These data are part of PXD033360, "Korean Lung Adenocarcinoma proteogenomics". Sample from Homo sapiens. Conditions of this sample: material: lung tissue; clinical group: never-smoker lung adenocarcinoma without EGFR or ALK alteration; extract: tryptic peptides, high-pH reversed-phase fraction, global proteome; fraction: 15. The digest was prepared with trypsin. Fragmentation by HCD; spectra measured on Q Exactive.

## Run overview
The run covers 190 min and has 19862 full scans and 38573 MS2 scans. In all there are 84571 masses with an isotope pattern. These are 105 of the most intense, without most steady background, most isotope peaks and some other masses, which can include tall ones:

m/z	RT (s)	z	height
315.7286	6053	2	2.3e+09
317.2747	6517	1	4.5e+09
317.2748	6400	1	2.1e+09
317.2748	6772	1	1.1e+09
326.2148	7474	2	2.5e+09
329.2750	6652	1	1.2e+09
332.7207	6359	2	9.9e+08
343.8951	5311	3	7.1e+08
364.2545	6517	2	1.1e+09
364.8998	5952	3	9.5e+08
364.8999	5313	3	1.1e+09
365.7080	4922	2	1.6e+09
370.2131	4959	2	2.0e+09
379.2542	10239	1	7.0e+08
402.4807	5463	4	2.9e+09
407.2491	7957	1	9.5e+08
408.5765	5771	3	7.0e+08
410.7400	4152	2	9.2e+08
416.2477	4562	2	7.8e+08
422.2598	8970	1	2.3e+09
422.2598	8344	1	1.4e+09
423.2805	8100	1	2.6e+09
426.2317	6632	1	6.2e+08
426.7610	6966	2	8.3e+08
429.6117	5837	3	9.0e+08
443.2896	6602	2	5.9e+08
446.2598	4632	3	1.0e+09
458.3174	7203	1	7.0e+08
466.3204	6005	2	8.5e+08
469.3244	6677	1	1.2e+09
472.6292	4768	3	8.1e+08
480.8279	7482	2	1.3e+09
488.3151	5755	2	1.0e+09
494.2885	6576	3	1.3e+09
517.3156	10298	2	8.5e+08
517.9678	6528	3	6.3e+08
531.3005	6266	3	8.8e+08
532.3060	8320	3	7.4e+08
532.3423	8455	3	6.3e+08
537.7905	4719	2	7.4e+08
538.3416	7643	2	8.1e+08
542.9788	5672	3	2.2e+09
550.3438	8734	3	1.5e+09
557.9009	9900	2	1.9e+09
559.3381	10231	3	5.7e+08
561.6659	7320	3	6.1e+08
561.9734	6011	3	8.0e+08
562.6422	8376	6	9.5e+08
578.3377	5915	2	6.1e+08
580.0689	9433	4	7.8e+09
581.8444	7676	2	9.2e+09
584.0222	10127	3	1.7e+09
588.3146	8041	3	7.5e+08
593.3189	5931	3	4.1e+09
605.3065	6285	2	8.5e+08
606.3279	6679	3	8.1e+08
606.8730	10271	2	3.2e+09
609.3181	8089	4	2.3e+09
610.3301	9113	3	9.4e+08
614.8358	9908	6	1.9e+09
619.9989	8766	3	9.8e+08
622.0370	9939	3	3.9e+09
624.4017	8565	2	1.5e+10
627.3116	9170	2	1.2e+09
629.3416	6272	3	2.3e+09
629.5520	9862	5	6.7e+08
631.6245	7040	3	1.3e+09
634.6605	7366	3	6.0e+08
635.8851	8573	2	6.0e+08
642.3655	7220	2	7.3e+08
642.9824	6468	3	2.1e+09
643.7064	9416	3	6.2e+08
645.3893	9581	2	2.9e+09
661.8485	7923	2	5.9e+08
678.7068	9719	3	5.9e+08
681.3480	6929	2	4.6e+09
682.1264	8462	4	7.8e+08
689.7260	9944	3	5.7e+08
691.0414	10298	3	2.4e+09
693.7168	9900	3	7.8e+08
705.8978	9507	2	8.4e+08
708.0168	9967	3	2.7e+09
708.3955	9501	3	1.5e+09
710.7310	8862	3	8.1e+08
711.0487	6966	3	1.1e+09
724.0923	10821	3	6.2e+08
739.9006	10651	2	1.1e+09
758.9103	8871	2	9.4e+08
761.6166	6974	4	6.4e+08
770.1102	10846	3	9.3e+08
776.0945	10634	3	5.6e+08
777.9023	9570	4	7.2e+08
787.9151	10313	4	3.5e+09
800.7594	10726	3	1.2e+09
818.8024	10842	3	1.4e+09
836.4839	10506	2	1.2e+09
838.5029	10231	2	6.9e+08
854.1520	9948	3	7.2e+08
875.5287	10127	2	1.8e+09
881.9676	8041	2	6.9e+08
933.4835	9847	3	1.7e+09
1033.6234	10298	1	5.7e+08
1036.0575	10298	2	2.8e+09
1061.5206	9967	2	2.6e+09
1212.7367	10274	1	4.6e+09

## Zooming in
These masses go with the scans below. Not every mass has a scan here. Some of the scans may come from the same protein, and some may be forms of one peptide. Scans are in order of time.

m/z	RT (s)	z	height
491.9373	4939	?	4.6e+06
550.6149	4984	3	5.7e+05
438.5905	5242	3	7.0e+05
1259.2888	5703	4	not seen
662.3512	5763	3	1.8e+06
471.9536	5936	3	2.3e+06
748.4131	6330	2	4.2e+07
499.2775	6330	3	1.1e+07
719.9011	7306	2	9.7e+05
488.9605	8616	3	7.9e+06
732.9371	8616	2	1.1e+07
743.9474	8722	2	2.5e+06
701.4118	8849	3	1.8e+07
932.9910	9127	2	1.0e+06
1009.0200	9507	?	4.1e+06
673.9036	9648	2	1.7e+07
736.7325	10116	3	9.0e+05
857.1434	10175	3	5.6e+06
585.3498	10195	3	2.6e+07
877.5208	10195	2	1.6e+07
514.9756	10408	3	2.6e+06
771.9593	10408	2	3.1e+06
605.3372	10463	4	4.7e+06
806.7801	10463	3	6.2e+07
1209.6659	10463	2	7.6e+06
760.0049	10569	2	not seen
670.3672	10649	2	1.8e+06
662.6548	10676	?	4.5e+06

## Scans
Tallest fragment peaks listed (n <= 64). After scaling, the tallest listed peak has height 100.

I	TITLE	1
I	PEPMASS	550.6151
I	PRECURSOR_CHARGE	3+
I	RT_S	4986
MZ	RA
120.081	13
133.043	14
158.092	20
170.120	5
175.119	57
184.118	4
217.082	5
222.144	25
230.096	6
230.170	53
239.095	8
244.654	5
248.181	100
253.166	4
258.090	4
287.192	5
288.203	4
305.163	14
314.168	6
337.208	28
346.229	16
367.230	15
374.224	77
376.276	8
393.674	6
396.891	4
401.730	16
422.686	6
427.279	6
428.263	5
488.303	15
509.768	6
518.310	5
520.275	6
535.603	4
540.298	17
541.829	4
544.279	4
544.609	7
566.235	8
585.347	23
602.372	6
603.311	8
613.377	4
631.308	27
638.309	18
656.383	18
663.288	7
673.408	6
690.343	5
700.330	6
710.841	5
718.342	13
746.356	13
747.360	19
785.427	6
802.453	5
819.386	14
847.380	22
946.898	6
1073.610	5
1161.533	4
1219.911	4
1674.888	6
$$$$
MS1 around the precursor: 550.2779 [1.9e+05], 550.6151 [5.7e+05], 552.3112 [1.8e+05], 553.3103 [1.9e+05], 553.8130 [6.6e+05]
Leading candidate: [+229.1629]-GSPC[+57.0215]SEEAGTLRR isolated at M+1 (confident)
Annotated peaks: [(133.043, "C(cam) immonium"), (158.092, "y1-17"), (175.119, "y1"), (217.082, "int. SE"), (230.096, "int. PC[+57.0215]-28"), (230.170, "intact tag"), (258.090, "int. PC[+57.0215]"), (287.192, "b1"), (337.208, "y6(2+)"), (346.229, "a2"), (374.224, "b2"), (401.730, "y7(2+)"), (427.279, "y3-17"), (428.263, "int. GTLR"), (509.768, "y9(2+)"), (544.279, "precursor-18(3+)"), (544.609, "precursor-17(3+)"), (585.347, "y5-17"), (602.372, "y5"), (603.311, "a4"), (631.308, "b4"), (638.309, "y11(2+)"), (656.383, "y6-17"), (673.408, "y6"), (690.343, "a5"), (700.330, "b5-18"), (718.342, "b5"), (785.427, "y7-17"), (802.453, "y7"), (819.386, "a6"), (847.380, "b6"), (1161.533, "y10-17")]

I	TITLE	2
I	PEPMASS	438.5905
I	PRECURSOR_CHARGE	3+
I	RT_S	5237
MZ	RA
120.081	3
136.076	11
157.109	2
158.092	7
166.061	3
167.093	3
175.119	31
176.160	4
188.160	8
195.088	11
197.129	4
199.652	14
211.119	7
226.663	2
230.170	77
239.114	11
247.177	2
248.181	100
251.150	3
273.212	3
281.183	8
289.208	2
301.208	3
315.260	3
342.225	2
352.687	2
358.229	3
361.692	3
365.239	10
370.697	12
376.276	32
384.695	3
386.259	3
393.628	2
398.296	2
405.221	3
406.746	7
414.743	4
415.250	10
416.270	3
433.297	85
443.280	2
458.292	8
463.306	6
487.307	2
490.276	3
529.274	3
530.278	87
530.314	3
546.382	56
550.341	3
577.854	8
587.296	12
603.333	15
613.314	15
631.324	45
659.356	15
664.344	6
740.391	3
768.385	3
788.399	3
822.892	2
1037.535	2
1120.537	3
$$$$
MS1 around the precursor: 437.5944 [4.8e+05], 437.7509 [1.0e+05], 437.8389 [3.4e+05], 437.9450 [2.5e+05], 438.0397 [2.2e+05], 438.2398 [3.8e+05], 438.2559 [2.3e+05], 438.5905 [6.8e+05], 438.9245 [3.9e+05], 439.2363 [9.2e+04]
Leading candidate: [+229.1629]-AGGDTHLGK[+229.1629] (confident)
Annotated peaks: [(211.119, "int. TH-28"), (230.170, "intact tag"), (239.114, "int. TH"), (251.150, "int. HL"), (273.212, "a1"), (301.208, "b1"), (342.225, "y4(2+)"), (358.229, "b2"), (376.276, "y1"), (384.695, "b6(2+)"), (415.250, "b3"), (416.270, "y2-17"), (433.297, "y2"), (530.278, "b4"), (546.382, "y3"), (603.333, "a5"), (613.314, "b5-18"), (631.324, "b5"), (740.391, "a6"), (768.385, "b6")]

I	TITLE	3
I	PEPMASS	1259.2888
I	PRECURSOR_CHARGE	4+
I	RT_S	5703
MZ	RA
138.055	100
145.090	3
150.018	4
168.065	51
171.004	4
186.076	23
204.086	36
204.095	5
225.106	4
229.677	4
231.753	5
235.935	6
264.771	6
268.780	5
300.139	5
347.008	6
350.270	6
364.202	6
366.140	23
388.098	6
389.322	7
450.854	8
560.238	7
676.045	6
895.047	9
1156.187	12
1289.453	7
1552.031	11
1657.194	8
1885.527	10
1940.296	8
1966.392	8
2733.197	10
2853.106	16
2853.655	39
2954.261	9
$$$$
Leading candidate: unidentified

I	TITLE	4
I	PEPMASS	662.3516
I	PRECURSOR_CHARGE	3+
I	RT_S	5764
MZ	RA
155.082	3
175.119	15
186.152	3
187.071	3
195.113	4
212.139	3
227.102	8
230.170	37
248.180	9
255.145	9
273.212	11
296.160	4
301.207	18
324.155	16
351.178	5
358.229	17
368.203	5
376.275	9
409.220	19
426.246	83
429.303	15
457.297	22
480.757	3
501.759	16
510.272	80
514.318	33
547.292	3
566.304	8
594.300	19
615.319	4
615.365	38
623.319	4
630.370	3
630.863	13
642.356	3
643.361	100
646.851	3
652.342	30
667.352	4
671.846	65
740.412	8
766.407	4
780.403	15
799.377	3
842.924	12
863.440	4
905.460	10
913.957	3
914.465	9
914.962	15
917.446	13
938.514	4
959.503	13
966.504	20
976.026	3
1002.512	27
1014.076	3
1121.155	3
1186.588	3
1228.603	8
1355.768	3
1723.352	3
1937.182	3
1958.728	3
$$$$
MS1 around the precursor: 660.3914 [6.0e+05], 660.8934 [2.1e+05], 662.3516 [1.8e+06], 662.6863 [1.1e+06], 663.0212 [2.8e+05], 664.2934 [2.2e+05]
Leading candidate: [+229.1629]-AGVGEPPEPGGRPEPGPR (confident)
Annotated peaks: [(155.082, "int. PG"), (175.119, "y1"), (187.071, "int. GE"), (195.113, "int. PP"), (227.102, "int. EP"), (230.170, "intact tag"), (255.145, "y2-17"), (273.212, "a1"), (301.207, "b1"), (324.155, "int. EPP"), (358.229, "b2"), (368.203, "int. PGGR"), (409.220, "y4-17"), (426.246, "y4"), (429.303, "a3"), (457.297, "b3"), (501.759, "y10-17(2+)"), (510.272, "y10(2+)"), (514.318, "b4"), (594.300, "int. PEPGGR"), (615.365, "a5"), (623.319, "y12(2+)"), (643.361, "b5"), (652.342, "y6"), (667.352, "b12(2+)"), (671.846, "y13(2+)"), (740.412, "b6"), (780.403, "b14(2+)"), (842.924, "y17(2+)"), (905.460, "y9-17"), (938.514, "a8"), (966.504, "b8"), (1002.512, "y10-17"), (1228.603, "y12-17")]

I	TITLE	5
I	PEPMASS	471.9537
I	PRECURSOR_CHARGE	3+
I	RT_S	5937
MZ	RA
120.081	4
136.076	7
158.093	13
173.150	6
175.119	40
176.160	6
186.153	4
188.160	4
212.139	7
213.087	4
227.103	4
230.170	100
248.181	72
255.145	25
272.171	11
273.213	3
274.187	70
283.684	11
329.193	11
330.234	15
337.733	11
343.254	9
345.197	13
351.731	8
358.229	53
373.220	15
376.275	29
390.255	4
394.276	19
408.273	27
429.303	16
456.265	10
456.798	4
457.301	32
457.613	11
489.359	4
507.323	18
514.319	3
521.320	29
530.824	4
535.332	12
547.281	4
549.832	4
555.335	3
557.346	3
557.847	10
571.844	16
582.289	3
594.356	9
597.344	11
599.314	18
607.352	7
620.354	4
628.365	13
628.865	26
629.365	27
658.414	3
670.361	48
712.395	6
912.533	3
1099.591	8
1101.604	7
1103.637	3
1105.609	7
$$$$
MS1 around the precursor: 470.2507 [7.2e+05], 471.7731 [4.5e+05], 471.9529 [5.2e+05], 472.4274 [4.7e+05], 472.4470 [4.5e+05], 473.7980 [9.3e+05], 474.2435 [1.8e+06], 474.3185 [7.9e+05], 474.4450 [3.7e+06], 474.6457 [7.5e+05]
Leading candidate: [+229.1629]-DK[+229.1629]LPETPR (confident)
Annotated peaks: [(158.093, "y1-17"), (175.119, "y1"), (230.170, "intact tag"), (255.145, "y2-17"), (272.171, "y2"), (345.197, "b1"), (351.731, "b2(2+)"), (373.220, "y3"), (408.273, "b3(2+)"), (456.798, "b4(2+)"), (521.320, "b5(2+)"), (535.332, "y7(2+)"), (571.844, "b6(2+)"), (582.289, "y5-17"), (599.314, "y5"), (712.395, "y6")]

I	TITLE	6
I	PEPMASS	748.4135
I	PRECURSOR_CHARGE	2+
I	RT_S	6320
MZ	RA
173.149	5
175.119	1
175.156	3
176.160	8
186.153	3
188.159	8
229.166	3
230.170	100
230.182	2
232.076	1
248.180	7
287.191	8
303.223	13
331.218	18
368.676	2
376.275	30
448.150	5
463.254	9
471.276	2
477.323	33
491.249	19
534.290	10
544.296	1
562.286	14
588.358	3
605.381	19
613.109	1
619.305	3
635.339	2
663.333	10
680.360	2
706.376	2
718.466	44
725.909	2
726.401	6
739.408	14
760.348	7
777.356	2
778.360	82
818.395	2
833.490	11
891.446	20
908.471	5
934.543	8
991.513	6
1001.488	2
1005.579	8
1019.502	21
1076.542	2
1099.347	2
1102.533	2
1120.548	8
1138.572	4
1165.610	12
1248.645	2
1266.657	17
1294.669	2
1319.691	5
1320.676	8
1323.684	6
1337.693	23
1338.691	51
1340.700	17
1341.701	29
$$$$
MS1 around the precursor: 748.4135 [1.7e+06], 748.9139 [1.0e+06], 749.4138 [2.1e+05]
Leading candidate: [+229.1629]-TC[+57.0215]ATDLQTK[+229.1629] (confident)
Annotated peaks: [(230.170, "intact tag"), (232.076, "int. C[+57.0215]A"), (303.223, "a1"), (331.218, "b1"), (376.275, "y1"), (448.150, "int. C[+57.0215]ATD"), (463.254, "a2"), (477.323, "y2"), (491.249, "b2"), (534.290, "a3"), (562.286, "b3"), (588.358, "y3-17"), (605.381, "y3"), (635.339, "a4"), (663.333, "b4"), (718.466, "y4"), (739.408, "precursor-18(2+)"), (760.348, "b5-18"), (778.360, "b5"), (833.490, "y5"), (891.446, "b6"), (934.543, "y6"), (991.513, "a7"), (1001.488, "b7-18"), (1005.579, "y7"), (1019.502, "b7"), (1102.533, "b8-18"), (1120.548, "b8"), (1165.610, "y8")]

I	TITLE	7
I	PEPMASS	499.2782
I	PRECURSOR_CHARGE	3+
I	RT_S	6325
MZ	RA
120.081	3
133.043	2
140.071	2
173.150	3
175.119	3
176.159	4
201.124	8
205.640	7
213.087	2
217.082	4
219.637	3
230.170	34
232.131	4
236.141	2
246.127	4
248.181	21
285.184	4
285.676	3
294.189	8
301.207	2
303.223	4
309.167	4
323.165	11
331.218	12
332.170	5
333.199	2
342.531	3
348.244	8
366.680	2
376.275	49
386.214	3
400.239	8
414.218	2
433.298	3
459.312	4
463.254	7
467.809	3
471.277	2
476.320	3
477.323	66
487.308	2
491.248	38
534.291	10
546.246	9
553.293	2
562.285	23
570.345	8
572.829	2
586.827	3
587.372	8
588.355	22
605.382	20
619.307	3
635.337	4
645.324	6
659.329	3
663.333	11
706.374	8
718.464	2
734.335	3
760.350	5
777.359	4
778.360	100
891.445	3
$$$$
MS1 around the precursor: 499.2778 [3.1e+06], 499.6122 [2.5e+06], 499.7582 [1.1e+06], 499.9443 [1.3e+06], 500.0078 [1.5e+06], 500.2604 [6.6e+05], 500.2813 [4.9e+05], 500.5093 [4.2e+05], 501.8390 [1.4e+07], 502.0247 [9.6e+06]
Same neutral mass as scan 6, in a different charge state and at about the same time. Recurring here: that scan's b3, b4, b5, b6, y1, y2, y3 and y4.
Leading candidate: [+229.1629]-TC[+57.0215]ATDLQTK[+229.1629] (confident)
Annotated peaks: [(133.043, "C(cam) immonium"), (217.082, "int. TD"), (230.170, "intact tag"), (294.189, "y3-18(2+)"), (303.223, "a1"), (331.218, "b1"), (376.275, "y1"), (459.312, "y2-18"), (463.254, "a2"), (477.323, "y2"), (491.248, "b2"), (534.291, "a3"), (562.285, "b3"), (587.372, "y3-18"), (588.355, "y3-17"), (605.382, "y3"), (635.337, "a4"), (645.324, "b4-18"), (663.333, "b4"), (718.464, "y4"), (760.350, "b5-18"), (778.360, "b5"), (891.445, "b6")]

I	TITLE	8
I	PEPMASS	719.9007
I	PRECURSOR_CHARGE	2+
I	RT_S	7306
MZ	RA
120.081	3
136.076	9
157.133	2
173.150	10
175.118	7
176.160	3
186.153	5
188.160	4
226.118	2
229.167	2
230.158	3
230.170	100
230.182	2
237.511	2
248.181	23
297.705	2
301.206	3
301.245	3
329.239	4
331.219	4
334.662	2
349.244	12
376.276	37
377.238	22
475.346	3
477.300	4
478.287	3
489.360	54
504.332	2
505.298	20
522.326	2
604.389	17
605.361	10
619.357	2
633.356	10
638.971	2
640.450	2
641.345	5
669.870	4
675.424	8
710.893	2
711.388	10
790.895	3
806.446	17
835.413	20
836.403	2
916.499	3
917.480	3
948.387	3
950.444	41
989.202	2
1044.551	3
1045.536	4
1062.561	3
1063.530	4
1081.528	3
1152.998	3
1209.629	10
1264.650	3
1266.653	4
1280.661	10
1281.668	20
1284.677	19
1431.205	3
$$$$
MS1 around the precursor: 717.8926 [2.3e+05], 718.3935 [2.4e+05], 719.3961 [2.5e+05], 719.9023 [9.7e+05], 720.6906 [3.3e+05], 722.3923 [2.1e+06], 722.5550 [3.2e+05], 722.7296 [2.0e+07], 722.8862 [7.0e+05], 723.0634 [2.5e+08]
Leading candidate: [+229.1629]-FQQSDDLK[+229.1629] (confident)
Annotated peaks: [(120.081, "F immonium"), (230.170, "intact tag"), (349.244, "a1"), (376.276, "y1"), (377.238, "b1"), (477.300, "a2"), (489.360, "y2"), (505.298, "b2"), (604.389, "y3"), (605.361, "a3"), (633.356, "b3"), (710.893, "precursor-18(2+)"), (711.388, "precursor-17(2+)"), (806.446, "y5"), (835.413, "b5"), (916.499, "y6-18"), (917.480, "y6-17"), (950.444, "b6"), (1044.551, "y7-18"), (1045.536, "y7-17"), (1062.561, "y7"), (1063.530, "b7")]

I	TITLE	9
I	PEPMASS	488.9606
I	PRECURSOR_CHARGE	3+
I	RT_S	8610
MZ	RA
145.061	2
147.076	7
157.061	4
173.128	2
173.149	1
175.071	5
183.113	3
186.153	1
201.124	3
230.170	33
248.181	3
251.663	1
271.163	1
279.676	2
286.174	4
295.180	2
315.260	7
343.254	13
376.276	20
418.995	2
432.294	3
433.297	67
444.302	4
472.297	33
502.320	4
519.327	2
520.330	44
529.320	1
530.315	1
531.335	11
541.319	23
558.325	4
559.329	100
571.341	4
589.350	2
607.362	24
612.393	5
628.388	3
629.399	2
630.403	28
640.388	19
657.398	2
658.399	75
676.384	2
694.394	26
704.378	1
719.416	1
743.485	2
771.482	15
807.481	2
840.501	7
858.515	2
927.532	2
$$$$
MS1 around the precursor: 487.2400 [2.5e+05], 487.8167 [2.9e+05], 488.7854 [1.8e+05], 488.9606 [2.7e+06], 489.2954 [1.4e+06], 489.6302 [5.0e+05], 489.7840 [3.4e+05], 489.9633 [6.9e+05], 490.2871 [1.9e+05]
Leading candidate: [+229.1629]-IESVLSSSGK[+229.1629] (confident)
Annotated peaks: [(145.061, "int. SG"), (147.076, "int. SS-28"), (157.061, "int. SS-18"), (173.128, "int. LS-28"), (175.071, "int. SS"), (183.113, "int. LS-18"), (201.124, "int. LS"), (230.170, "intact tag"), (251.663, "y3-18(2+)"), (295.180, "y4-18(2+)"), (315.260, "a1"), (343.254, "b1"), (376.276, "y1"), (433.297, "y2"), (444.302, "a2"), (472.297, "b2"), (502.320, "y3-18"), (520.330, "y3"), (531.335, "a3"), (541.319, "b3-18"), (559.329, "b3"), (589.350, "y4-18"), (607.362, "y4"), (630.403, "a4"), (640.388, "b4-18"), (658.399, "b4"), (676.384, "y5-18"), (694.394, "y5"), (743.485, "a5"), (771.482, "b5"), (807.481, "y6"), (840.501, "b6-18"), (858.515, "b6"), (927.532, "b7-18")]

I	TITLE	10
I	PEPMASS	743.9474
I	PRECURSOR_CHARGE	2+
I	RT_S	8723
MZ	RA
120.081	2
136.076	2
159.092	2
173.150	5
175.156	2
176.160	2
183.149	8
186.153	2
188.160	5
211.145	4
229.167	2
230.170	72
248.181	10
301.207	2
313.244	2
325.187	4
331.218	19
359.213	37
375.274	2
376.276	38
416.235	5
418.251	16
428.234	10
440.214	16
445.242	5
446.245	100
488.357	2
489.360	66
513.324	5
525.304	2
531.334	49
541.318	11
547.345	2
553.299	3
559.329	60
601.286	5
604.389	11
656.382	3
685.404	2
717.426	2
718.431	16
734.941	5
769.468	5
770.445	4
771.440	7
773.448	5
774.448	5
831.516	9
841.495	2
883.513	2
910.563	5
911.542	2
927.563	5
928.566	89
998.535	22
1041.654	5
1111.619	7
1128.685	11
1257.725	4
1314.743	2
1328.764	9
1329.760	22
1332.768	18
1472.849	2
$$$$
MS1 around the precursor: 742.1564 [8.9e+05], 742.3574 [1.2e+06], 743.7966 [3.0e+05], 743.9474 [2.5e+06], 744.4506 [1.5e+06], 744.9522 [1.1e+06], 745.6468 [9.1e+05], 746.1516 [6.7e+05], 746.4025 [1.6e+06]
Leading candidate: [+229.1629]-ESIPLNDLK[+229.1629] (confident)
Annotated peaks: [(183.149, "int. IP-28"), (211.145, "int. IP"), (230.170, "intact tag"), (325.187, "int. PLN"), (331.218, "a1"), (359.213, "b1"), (376.276, "y1"), (418.251, "a2"), (428.234, "b2-18"), (440.214, "int. PLND"), (446.245, "b2"), (489.360, "y2"), (531.334, "a3"), (541.318, "b3-18"), (553.299, "int. PLNDL"), (559.329, "b3"), (604.389, "y3"), (656.382, "b4"), (718.431, "y4"), (734.941, "precursor-18(2+)"), (769.468, "b5"), (831.516, "y5"), (883.513, "b6"), (910.563, "y6-18"), (911.542, "y6-17"), (928.566, "y6"), (998.535, "b7"), (1041.654, "y7"), (1111.619, "b8"), (1128.685, "y8")]

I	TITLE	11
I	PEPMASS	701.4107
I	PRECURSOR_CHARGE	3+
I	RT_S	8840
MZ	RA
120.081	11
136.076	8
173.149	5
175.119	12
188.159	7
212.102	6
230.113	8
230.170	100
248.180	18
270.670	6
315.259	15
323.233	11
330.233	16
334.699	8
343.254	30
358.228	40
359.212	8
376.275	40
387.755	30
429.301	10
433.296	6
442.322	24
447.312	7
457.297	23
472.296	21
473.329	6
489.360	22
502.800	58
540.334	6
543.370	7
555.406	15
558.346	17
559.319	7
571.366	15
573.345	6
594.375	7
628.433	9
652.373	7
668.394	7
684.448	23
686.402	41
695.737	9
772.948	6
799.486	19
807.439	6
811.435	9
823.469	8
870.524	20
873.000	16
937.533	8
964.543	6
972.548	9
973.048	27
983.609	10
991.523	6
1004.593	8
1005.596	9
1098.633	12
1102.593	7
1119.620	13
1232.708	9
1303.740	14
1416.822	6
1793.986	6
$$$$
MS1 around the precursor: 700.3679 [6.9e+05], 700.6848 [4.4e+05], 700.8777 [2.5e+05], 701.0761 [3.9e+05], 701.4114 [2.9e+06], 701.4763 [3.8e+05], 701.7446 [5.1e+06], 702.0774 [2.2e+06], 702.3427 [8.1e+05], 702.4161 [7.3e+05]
Leading candidate: [+229.1629]-QVTQLAIDTEERLK[+229.1629] (confident)
Annotated peaks: [(212.102, "int. TQ-18"), (230.113, "int. TQ"), (230.170, "intact tag"), (323.233, "y3(2+)"), (330.233, "a1"), (358.228, "b1"), (376.275, "y1"), (387.755, "y4(2+)"), (429.301, "a2"), (457.297, "b2"), (489.360, "y2"), (502.800, "y6(2+)"), (540.334, "b3-18"), (558.346, "b3"), (628.433, "y3-17"), (652.373, "y9(2+)"), (668.394, "b4-18"), (686.402, "b4"), (695.737, "precursor-17(3+)"), (772.948, "y11(2+)"), (799.486, "b5"), (807.439, "b12(2+)"), (823.469, "y12(2+)"), (870.524, "b6"), (873.000, "y13(2+)"), (983.609, "b7"), (1004.593, "y6"), (1005.596, "y6+i"), (1098.633, "b8"), (1102.593, "y7-17"), (1119.620, "y7"), (1232.708, "y8"), (1303.740, "y9"), (1416.822, "y10")]

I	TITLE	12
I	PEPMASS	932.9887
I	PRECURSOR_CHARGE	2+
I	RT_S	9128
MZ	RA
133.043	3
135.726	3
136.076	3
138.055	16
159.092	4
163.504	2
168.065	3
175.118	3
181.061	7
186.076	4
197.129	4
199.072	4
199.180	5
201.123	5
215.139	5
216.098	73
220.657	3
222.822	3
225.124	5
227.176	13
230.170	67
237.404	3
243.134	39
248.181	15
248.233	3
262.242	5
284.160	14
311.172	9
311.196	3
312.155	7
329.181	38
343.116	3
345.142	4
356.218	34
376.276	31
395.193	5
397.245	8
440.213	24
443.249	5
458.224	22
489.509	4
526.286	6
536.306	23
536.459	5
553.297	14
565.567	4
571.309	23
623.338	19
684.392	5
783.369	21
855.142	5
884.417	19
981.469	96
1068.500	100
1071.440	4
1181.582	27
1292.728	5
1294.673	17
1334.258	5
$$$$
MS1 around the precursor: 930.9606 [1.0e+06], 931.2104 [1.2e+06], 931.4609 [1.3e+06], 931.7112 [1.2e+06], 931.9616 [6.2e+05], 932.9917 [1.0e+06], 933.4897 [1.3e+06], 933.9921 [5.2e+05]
Leading candidate: SQLELLISPTC[+57.0215]SC[+57.0215]K[+229.1629] (confident)
Annotated peaks: [(133.043, "C(cam) immonium"), (199.072, "b2-17"), (199.180, "int. LL-28"), (201.123, "int. IS"), (215.139, "int. LE-28"), (216.098, "b2"), (225.124, "int. LE-18"), (227.176, "int. LL"), (230.170, "intact tag"), (243.134, "int. LE"), (311.172, "b3-18"), (312.155, "b3-17"), (329.181, "b3"), (356.218, "int. LEL"), (376.276, "y1"), (440.213, "b4-18"), (458.224, "b4"), (536.306, "y2"), (553.297, "b5-18"), (571.309, "b5"), (623.338, "y3"), (684.392, "b6"), (783.369, "y4"), (884.417, "y5"), (981.469, "y6"), (1068.500, "y7"), (1181.582, "y8"), (1294.673, "y9")]

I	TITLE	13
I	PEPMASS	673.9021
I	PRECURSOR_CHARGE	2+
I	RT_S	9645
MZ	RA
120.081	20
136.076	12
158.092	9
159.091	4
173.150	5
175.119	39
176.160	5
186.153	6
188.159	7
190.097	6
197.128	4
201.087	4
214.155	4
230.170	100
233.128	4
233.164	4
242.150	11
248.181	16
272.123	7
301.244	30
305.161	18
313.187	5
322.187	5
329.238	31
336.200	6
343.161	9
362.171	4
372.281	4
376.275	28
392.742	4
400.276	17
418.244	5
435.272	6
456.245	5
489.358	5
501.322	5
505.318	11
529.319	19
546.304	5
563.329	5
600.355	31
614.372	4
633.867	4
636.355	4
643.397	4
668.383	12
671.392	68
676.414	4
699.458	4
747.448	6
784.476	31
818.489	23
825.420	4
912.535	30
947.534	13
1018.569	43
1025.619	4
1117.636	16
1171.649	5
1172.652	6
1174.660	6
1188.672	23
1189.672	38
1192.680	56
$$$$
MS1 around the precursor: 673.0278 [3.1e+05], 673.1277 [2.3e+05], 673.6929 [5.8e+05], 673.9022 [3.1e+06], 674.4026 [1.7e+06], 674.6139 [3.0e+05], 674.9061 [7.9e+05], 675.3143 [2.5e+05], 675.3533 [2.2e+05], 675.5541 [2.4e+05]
Leading candidate: [+229.1629]-VAEAAIQIFR (confident)
Annotated peaks: [(120.081, "F immonium"), (158.092, "y1-17"), (175.119, "y1"), (201.087, "int. AE"), (214.155, "int. IQ-28"), (230.170, "intact tag"), (242.150, "int. IQ"), (272.123, "int. AEA"), (301.244, "a1"), (305.161, "y2-17"), (313.187, "int. AIQ"), (322.187, "y2"), (329.238, "b1"), (343.161, "int. AEAA"), (372.281, "a2"), (400.276, "b2"), (418.244, "y3-17"), (435.272, "y3"), (501.322, "a3"), (529.319, "b3"), (546.304, "y4-17"), (563.329, "y4"), (600.355, "b4"), (643.397, "a5"), (671.392, "b5"), (676.414, "y5"), (747.448, "y6"), (784.476, "b6"), (818.489, "y7"), (912.535, "b7"), (947.534, "y8"), (1018.569, "y9"), (1025.619, "b8")]

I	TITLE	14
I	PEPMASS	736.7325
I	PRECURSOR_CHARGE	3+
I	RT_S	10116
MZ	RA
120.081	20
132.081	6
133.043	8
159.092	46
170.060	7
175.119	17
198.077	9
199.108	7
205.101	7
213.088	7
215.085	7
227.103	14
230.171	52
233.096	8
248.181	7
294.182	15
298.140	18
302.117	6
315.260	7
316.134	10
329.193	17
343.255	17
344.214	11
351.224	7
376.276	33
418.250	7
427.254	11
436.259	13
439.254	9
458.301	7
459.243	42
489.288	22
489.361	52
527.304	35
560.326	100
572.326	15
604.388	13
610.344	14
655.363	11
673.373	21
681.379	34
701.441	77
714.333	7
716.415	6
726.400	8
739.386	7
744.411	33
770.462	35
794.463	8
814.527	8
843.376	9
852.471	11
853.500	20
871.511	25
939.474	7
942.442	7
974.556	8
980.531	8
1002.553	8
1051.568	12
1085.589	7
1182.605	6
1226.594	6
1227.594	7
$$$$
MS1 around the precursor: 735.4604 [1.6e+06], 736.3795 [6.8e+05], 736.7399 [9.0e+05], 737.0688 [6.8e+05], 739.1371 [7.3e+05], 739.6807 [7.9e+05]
Leading candidate: [+229.1629]-STAAPLTMTMC[+57.0215]LPDLK[+229.1629] (confident)
Annotated peaks: [(133.043, "C(cam) immonium"), (230.171, "intact tag"), (294.182, "y3-17(2+)"), (351.224, "y4(2+)"), (376.276, "y1"), (418.250, "b2"), (439.254, "int. LPDL"), (489.288, "b3"), (489.361, "y2"), (560.326, "b4"), (604.388, "y3"), (701.441, "y4"), (770.462, "b6"), (814.527, "y5"), (853.500, "b7-18"), (871.511, "b7"), (974.556, "y6"), (1002.553, "b8"), (1085.589, "b9-18")]

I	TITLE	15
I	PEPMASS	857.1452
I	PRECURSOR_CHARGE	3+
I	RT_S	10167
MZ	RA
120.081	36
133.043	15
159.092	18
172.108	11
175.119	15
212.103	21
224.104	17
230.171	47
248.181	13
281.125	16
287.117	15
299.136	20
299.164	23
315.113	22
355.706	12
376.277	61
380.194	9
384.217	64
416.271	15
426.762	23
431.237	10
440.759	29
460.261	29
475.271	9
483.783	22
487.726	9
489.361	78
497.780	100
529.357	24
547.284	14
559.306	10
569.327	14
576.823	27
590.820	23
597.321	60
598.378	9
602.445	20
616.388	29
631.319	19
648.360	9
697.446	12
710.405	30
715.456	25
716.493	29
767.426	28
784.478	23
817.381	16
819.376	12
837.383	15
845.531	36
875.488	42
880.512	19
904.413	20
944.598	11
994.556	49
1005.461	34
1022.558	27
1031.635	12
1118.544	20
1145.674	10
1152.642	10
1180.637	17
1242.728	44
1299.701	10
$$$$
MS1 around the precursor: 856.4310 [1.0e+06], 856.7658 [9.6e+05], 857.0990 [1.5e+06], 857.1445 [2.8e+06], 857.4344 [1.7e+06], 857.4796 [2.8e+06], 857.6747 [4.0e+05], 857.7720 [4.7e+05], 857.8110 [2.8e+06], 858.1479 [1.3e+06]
Leading candidate: [+229.1629]-TEHLGLNWFPNSVENILK[+229.1629] (confident)
Annotated peaks: [(120.081, "F immonium"), (159.092, "W immonium"), (212.103, "int. PN"), (230.171, "intact tag"), (281.125, "int. PNS-18"), (299.136, "int. PNS"), (299.164, "b3(2+)"), (355.706, "b4(2+)"), (376.277, "y1"), (380.194, "int. EHL"), (384.217, "b5(2+)"), (440.759, "b6(2+)"), (460.261, "b2"), (489.361, "y2"), (497.780, "b7(2+)"), (569.327, "a3"), (590.820, "b8(2+)"), (597.321, "b3"), (602.445, "y3"), (710.405, "b4"), (716.493, "y4"), (767.426, "b5"), (845.531, "y5"), (880.512, "b6"), (944.598, "y6"), (994.556, "b7"), (1031.635, "y7"), (1145.674, "y8"), (1152.642, "a8"), (1180.637, "b8"), (1242.728, "y9")]

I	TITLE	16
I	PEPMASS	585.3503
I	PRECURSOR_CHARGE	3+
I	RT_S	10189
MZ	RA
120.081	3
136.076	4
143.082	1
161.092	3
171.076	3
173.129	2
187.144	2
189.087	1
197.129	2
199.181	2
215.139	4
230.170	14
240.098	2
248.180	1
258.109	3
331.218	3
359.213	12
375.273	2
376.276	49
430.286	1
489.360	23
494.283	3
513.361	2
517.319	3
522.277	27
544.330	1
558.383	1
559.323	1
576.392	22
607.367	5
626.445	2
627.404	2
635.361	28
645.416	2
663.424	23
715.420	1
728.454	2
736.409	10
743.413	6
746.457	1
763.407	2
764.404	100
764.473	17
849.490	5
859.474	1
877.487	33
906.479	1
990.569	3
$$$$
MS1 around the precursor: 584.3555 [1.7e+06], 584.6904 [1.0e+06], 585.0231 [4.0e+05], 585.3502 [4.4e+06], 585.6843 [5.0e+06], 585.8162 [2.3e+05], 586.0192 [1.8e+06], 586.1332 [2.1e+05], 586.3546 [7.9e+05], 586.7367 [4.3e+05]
Leading candidate: [+229.1629]-EYIEIITSSIK[+229.1629] (confident)
Annotated peaks: [(136.076, "Y immonium"), (161.092, "int. TS-28"), (171.076, "int. TS-18"), (187.144, "int. IT-28"), (189.087, "int. TS"), (197.129, "int. IT-18"), (215.139, "int. IT"), (230.170, "intact tag"), (331.218, "a1"), (359.213, "b1"), (376.276, "y1"), (489.360, "y2"), (494.283, "a2"), (522.277, "b2"), (558.383, "y3-18"), (576.392, "y3"), (607.367, "a3"), (635.361, "b3"), (645.416, "y4-18"), (663.424, "y4"), (736.409, "a4"), (746.457, "y5-18"), (764.404, "b4"), (764.473, "y5"), (849.490, "a5"), (859.474, "b5-18"), (877.487, "b5"), (990.569, "b6")]

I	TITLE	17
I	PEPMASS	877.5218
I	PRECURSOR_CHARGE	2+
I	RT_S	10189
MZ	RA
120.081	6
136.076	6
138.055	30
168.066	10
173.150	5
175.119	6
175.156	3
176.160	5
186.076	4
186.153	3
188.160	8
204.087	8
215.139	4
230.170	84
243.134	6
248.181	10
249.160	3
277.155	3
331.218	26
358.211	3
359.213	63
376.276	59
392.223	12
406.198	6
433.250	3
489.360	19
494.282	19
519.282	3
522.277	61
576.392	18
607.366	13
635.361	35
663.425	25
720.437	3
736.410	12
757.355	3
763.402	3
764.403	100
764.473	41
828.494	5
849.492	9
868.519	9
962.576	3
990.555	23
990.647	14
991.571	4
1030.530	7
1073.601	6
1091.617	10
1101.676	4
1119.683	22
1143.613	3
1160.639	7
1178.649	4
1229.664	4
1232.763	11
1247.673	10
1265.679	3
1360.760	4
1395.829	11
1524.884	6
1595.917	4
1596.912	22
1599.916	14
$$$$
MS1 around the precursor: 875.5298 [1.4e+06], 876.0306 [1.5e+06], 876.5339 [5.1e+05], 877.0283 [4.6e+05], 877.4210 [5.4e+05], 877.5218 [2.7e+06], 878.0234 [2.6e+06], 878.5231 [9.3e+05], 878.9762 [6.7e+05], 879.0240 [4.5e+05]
The same neutral mass as scan 16, at another charge and at about the same time. Recurring here: that scan's b2, b3, b4, y1, y2, y3, y4 and y5.
Leading candidate: [+229.1629]-EYIEIITSSIK[+229.1629] (confident)
Annotated peaks: [(136.076, "Y immonium"), (215.139, "int. IT"), (230.170, "intact tag"), (243.134, "int. IE"), (249.160, "int. YI-28"), (277.155, "int. YI"), (331.218, "a1"), (359.213, "b1"), (376.276, "y1"), (406.198, "int. YIE"), (489.360, "y2"), (494.282, "a2"), (519.282, "int. YIEI"), (522.277, "b2"), (576.392, "y3"), (607.366, "a3"), (635.361, "b3"), (663.425, "y4"), (736.410, "a4"), (764.403, "b4"), (764.473, "y5"), (868.519, "precursor-18(2+)"), (990.647, "y7"), (1073.601, "b7-18"), (1091.617, "b7"), (1101.676, "y8-18"), (1119.683, "y8"), (1160.639, "b8-18"), (1178.649, "b8"), (1232.763, "y9"), (1247.673, "b9-18"), (1265.679, "b9"), (1360.760, "b10-18"), (1395.829, "y10")]

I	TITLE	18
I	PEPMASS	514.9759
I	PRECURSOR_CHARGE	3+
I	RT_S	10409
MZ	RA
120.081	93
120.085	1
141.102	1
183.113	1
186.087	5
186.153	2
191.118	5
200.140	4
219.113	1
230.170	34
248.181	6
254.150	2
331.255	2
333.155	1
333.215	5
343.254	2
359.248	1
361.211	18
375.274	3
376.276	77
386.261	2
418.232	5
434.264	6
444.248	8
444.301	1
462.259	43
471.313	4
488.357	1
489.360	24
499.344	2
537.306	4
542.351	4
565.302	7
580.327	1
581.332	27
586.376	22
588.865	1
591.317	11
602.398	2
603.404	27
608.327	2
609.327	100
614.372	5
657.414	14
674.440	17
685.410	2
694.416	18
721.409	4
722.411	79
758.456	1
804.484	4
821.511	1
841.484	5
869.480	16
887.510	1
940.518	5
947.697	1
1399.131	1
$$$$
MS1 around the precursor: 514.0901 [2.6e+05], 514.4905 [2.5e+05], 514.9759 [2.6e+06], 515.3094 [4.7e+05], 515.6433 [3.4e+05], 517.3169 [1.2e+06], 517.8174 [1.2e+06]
Leading candidate: [+229.1629]-MTFLFANLK[+229.1629] (confident)
Annotated peaks: [(120.081, "F immonium"), (186.087, "int. AN"), (191.118, "int. FA-28"), (219.113, "int. FA"), (230.170, "intact tag"), (333.155, "int. FAN"), (333.215, "a1"), (359.248, "y1-17"), (361.211, "b1"), (376.276, "y1"), (434.264, "a2"), (444.248, "b2-18"), (462.259, "b2"), (489.360, "y2"), (581.332, "a3"), (586.376, "y3-17"), (591.317, "b3-18"), (603.404, "y3"), (609.327, "b3"), (657.414, "y4-17"), (674.440, "y4"), (694.416, "a4"), (722.411, "b4"), (804.484, "y5-17"), (821.511, "y5"), (841.484, "a5"), (869.480, "b5"), (940.518, "b6")]

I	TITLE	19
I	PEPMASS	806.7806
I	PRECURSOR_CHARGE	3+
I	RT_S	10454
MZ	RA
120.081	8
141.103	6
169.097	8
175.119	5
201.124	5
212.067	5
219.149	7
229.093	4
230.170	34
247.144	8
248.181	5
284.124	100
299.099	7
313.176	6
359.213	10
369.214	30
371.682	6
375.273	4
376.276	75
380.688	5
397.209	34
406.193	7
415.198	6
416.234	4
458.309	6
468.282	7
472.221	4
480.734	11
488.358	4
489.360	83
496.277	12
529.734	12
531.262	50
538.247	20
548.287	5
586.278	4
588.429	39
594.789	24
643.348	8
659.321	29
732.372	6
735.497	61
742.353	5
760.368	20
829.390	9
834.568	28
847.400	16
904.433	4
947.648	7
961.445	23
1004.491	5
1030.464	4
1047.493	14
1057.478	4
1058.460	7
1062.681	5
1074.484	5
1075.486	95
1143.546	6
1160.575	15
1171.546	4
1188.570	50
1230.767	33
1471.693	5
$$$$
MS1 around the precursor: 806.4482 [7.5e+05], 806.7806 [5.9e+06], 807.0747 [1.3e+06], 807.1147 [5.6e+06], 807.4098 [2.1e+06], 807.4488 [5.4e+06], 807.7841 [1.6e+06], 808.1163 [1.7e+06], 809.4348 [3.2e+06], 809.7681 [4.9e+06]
Leading candidate: [+229.1629]-EGDQTSNNIPADIVFVLK[+229.1629] (confident)
Annotated peaks: [(120.081, "F immonium"), (141.103, "int. PA-28"), (169.097, "int. PA"), (219.149, "int. VF-28"), (229.093, "int. NN"), (230.170, "intact tag"), (247.144, "int. VF"), (284.124, "int. PAD"), (359.213, "b1"), (376.276, "y1"), (397.209, "int. IPAD"), (416.234, "b2"), (489.360, "y2"), (496.277, "int. PADIV"), (531.262, "b3"), (588.429, "y3"), (643.348, "int. PADIVF"), (659.321, "b4"), (732.372, "a5"), (735.497, "y4"), (742.353, "b5-18"), (760.368, "b5"), (829.390, "b6-18"), (834.568, "y5"), (847.400, "b6"), (947.648, "y6"), (961.445, "b7"), (1047.493, "a8"), (1057.478, "b8-18"), (1058.460, "b8-17"), (1062.681, "y7"), (1075.486, "b8"), (1160.575, "a9"), (1171.546, "b9-17"), (1188.570, "b9"), (1230.767, "y9"), (1471.693, "b12")]

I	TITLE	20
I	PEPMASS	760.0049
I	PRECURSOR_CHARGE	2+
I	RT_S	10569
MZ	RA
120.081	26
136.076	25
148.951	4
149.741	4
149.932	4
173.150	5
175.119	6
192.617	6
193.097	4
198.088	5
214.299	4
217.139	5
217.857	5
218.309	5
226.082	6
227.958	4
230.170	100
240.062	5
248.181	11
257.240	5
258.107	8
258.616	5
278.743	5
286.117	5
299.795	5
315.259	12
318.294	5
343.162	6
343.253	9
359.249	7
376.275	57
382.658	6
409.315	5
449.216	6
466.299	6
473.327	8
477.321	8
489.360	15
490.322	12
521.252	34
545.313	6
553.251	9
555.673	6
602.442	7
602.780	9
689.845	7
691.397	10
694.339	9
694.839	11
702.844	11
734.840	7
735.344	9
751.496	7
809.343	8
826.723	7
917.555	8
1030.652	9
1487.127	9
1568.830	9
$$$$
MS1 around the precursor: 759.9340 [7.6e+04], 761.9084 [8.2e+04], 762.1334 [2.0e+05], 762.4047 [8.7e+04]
Leading candidate: [+229.1629]-LFSNILILK[+229.1629] (confident)
Annotated peaks: [(120.081, "F immonium"), (230.170, "intact tag"), (315.259, "a1"), (343.253, "b1"), (359.249, "y1-17"), (376.275, "y1"), (489.360, "y2"), (490.322, "b2"), (602.442, "y3"), (691.397, "b4"), (751.496, "precursor-17(2+)"), (1030.652, "b7")]

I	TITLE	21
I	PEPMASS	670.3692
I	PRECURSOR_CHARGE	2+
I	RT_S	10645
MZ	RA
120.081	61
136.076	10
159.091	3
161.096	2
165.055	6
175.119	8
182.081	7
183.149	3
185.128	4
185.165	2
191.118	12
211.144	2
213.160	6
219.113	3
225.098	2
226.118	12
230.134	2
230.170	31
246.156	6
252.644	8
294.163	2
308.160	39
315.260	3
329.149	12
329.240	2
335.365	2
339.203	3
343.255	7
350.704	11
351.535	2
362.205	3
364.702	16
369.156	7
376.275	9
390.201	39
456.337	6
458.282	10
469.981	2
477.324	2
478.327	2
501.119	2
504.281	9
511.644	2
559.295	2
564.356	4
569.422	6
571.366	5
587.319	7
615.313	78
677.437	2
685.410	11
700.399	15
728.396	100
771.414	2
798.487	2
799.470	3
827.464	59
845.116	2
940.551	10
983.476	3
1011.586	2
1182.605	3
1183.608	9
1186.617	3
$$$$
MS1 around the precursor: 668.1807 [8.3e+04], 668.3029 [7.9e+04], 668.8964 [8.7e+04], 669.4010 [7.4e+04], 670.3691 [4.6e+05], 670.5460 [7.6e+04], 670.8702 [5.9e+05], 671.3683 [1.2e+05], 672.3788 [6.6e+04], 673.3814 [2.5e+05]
Leading candidate: [+229.1629]-C[+57.0215]PQIVIAFY (confident)
Annotated peaks: [(120.081, "F immonium"), (136.076, "Y immonium"), (182.081, "y1"), (185.128, "int. IA"), (185.165, "int. IV-28"), (191.118, "int. AF-28"), (213.160, "int. IV"), (219.113, "int. AF"), (226.118, "int. PQ"), (230.170, "intact tag"), (329.149, "y2"), (339.203, "int. PQI"), (362.205, "a1"), (390.201, "b1"), (587.319, "a3"), (615.313, "b3"), (700.399, "a4"), (728.396, "b4"), (799.470, "a5"), (827.464, "b5"), (940.551, "b6"), (1011.586, "b7")]

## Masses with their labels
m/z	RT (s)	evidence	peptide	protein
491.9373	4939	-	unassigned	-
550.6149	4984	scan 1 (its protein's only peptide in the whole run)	[+229.1629]-GSPC[+57.0215]SEEAGTLRR isolated at M+1	FANCI (rests on one peptide)
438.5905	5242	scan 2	[+229.1629]-AGGDTHLGK[+229.1629]	TBC1D9B
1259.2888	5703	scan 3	unassigned	-
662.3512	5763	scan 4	[+229.1629]-AGVGEPPEPGGRPEPGPR	PSME4
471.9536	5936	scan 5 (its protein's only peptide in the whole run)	[+229.1629]-DK[+229.1629]LPETPR	CCDC92 (rests on one peptide)
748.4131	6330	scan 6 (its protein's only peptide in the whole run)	[+229.1629]-TC[+57.0215]ATDLQTK[+229.1629]	BPNT1 (rests on one peptide)
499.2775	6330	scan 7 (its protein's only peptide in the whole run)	[+229.1629]-TC[+57.0215]ATDLQTK[+229.1629]	BPNT1 (rests on one peptide)
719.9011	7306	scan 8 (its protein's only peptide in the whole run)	[+229.1629]-FQQSDDLK[+229.1629]	OGFOD1 (rests on one peptide)
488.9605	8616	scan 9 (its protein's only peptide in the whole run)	[+229.1629]-IESVLSSSGK[+229.1629]	GM2A (rests on one peptide)
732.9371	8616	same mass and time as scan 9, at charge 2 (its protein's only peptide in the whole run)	[+229.1629]-IESVLSSSGK[+229.1629]	GM2A (rests on one peptide)
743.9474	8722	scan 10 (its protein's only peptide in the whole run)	[+229.1629]-ESIPLNDLK[+229.1629]	TBCK (rests on one peptide)
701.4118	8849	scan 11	[+229.1629]-QVTQLAIDTEERLK[+229.1629]	EIF4G1
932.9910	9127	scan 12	SQLELLISPTC[+57.0215]SC[+57.0215]K[+229.1629]	PDS5A
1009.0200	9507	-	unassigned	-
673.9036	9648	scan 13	[+229.1629]-VAEAAIQIFR	PDS5A
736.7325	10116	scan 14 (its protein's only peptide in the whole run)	[+229.1629]-STAAPLTMTMC[+57.0215]LPDLK[+229.1629]	POFUT1 (rests on one peptide)
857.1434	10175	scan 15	[+229.1629]-TEHLGLNWFPNSVENILK[+229.1629]	PSME4
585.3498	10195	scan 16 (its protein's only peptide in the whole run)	[+229.1629]-EYIEIITSSIK[+229.1629]	BRK1 (rests on one peptide)
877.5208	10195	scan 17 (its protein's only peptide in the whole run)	[+229.1629]-EYIEIITSSIK[+229.1629]	BRK1 (rests on one peptide)
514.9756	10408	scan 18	[+229.1629]-MTFLFANLK[+229.1629]	TBC1D9B (or a close relative)
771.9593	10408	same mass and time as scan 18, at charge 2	[+229.1629]-MTFLFANLK[+229.1629]	TBC1D9B (or a close relative)
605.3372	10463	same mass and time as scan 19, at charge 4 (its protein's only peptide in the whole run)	[+229.1629]-EGDQTSNNIPADIVFVLK[+229.1629]	DNAJB1 (rests on one peptide)
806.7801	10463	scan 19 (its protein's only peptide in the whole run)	[+229.1629]-EGDQTSNNIPADIVFVLK[+229.1629]	DNAJB1 (rests on one peptide)
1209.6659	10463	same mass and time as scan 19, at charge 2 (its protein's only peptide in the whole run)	[+229.1629]-EGDQTSNNIPADIVFVLK[+229.1629]	DNAJB1 (rests on one peptide)
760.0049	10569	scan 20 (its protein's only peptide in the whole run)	[+229.1629]-LFSNILILK[+229.1629]	ZFHX3 (rests on one peptide)
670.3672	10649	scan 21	[+229.1629]-C[+57.0215]PQIVIAFY	CBX3 (or a close relative)
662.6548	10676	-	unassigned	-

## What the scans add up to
- Scans 2 and 18: 2 peptides of TBC1 domain family member 9B (TBC1D9B, Q66K14). These scans cover residues 373-381 and 1111-1119 of its 1250 residues. 1 of the peptides could also come from a close relative.
- Scans 4 and 15: 2 peptides of Proteasome activator complex subunit 4 (PSME4, Q14997). These scans cover residues 7-24 and 157-174 of its 1843 residues.
- Scans 12 and 13: 2 peptides of Sister chromatid cohesion protein PDS5 homolog A (PDS5A, Q29RF7). These scans cover residues 571-584 and 694-703 of its 1337 residues.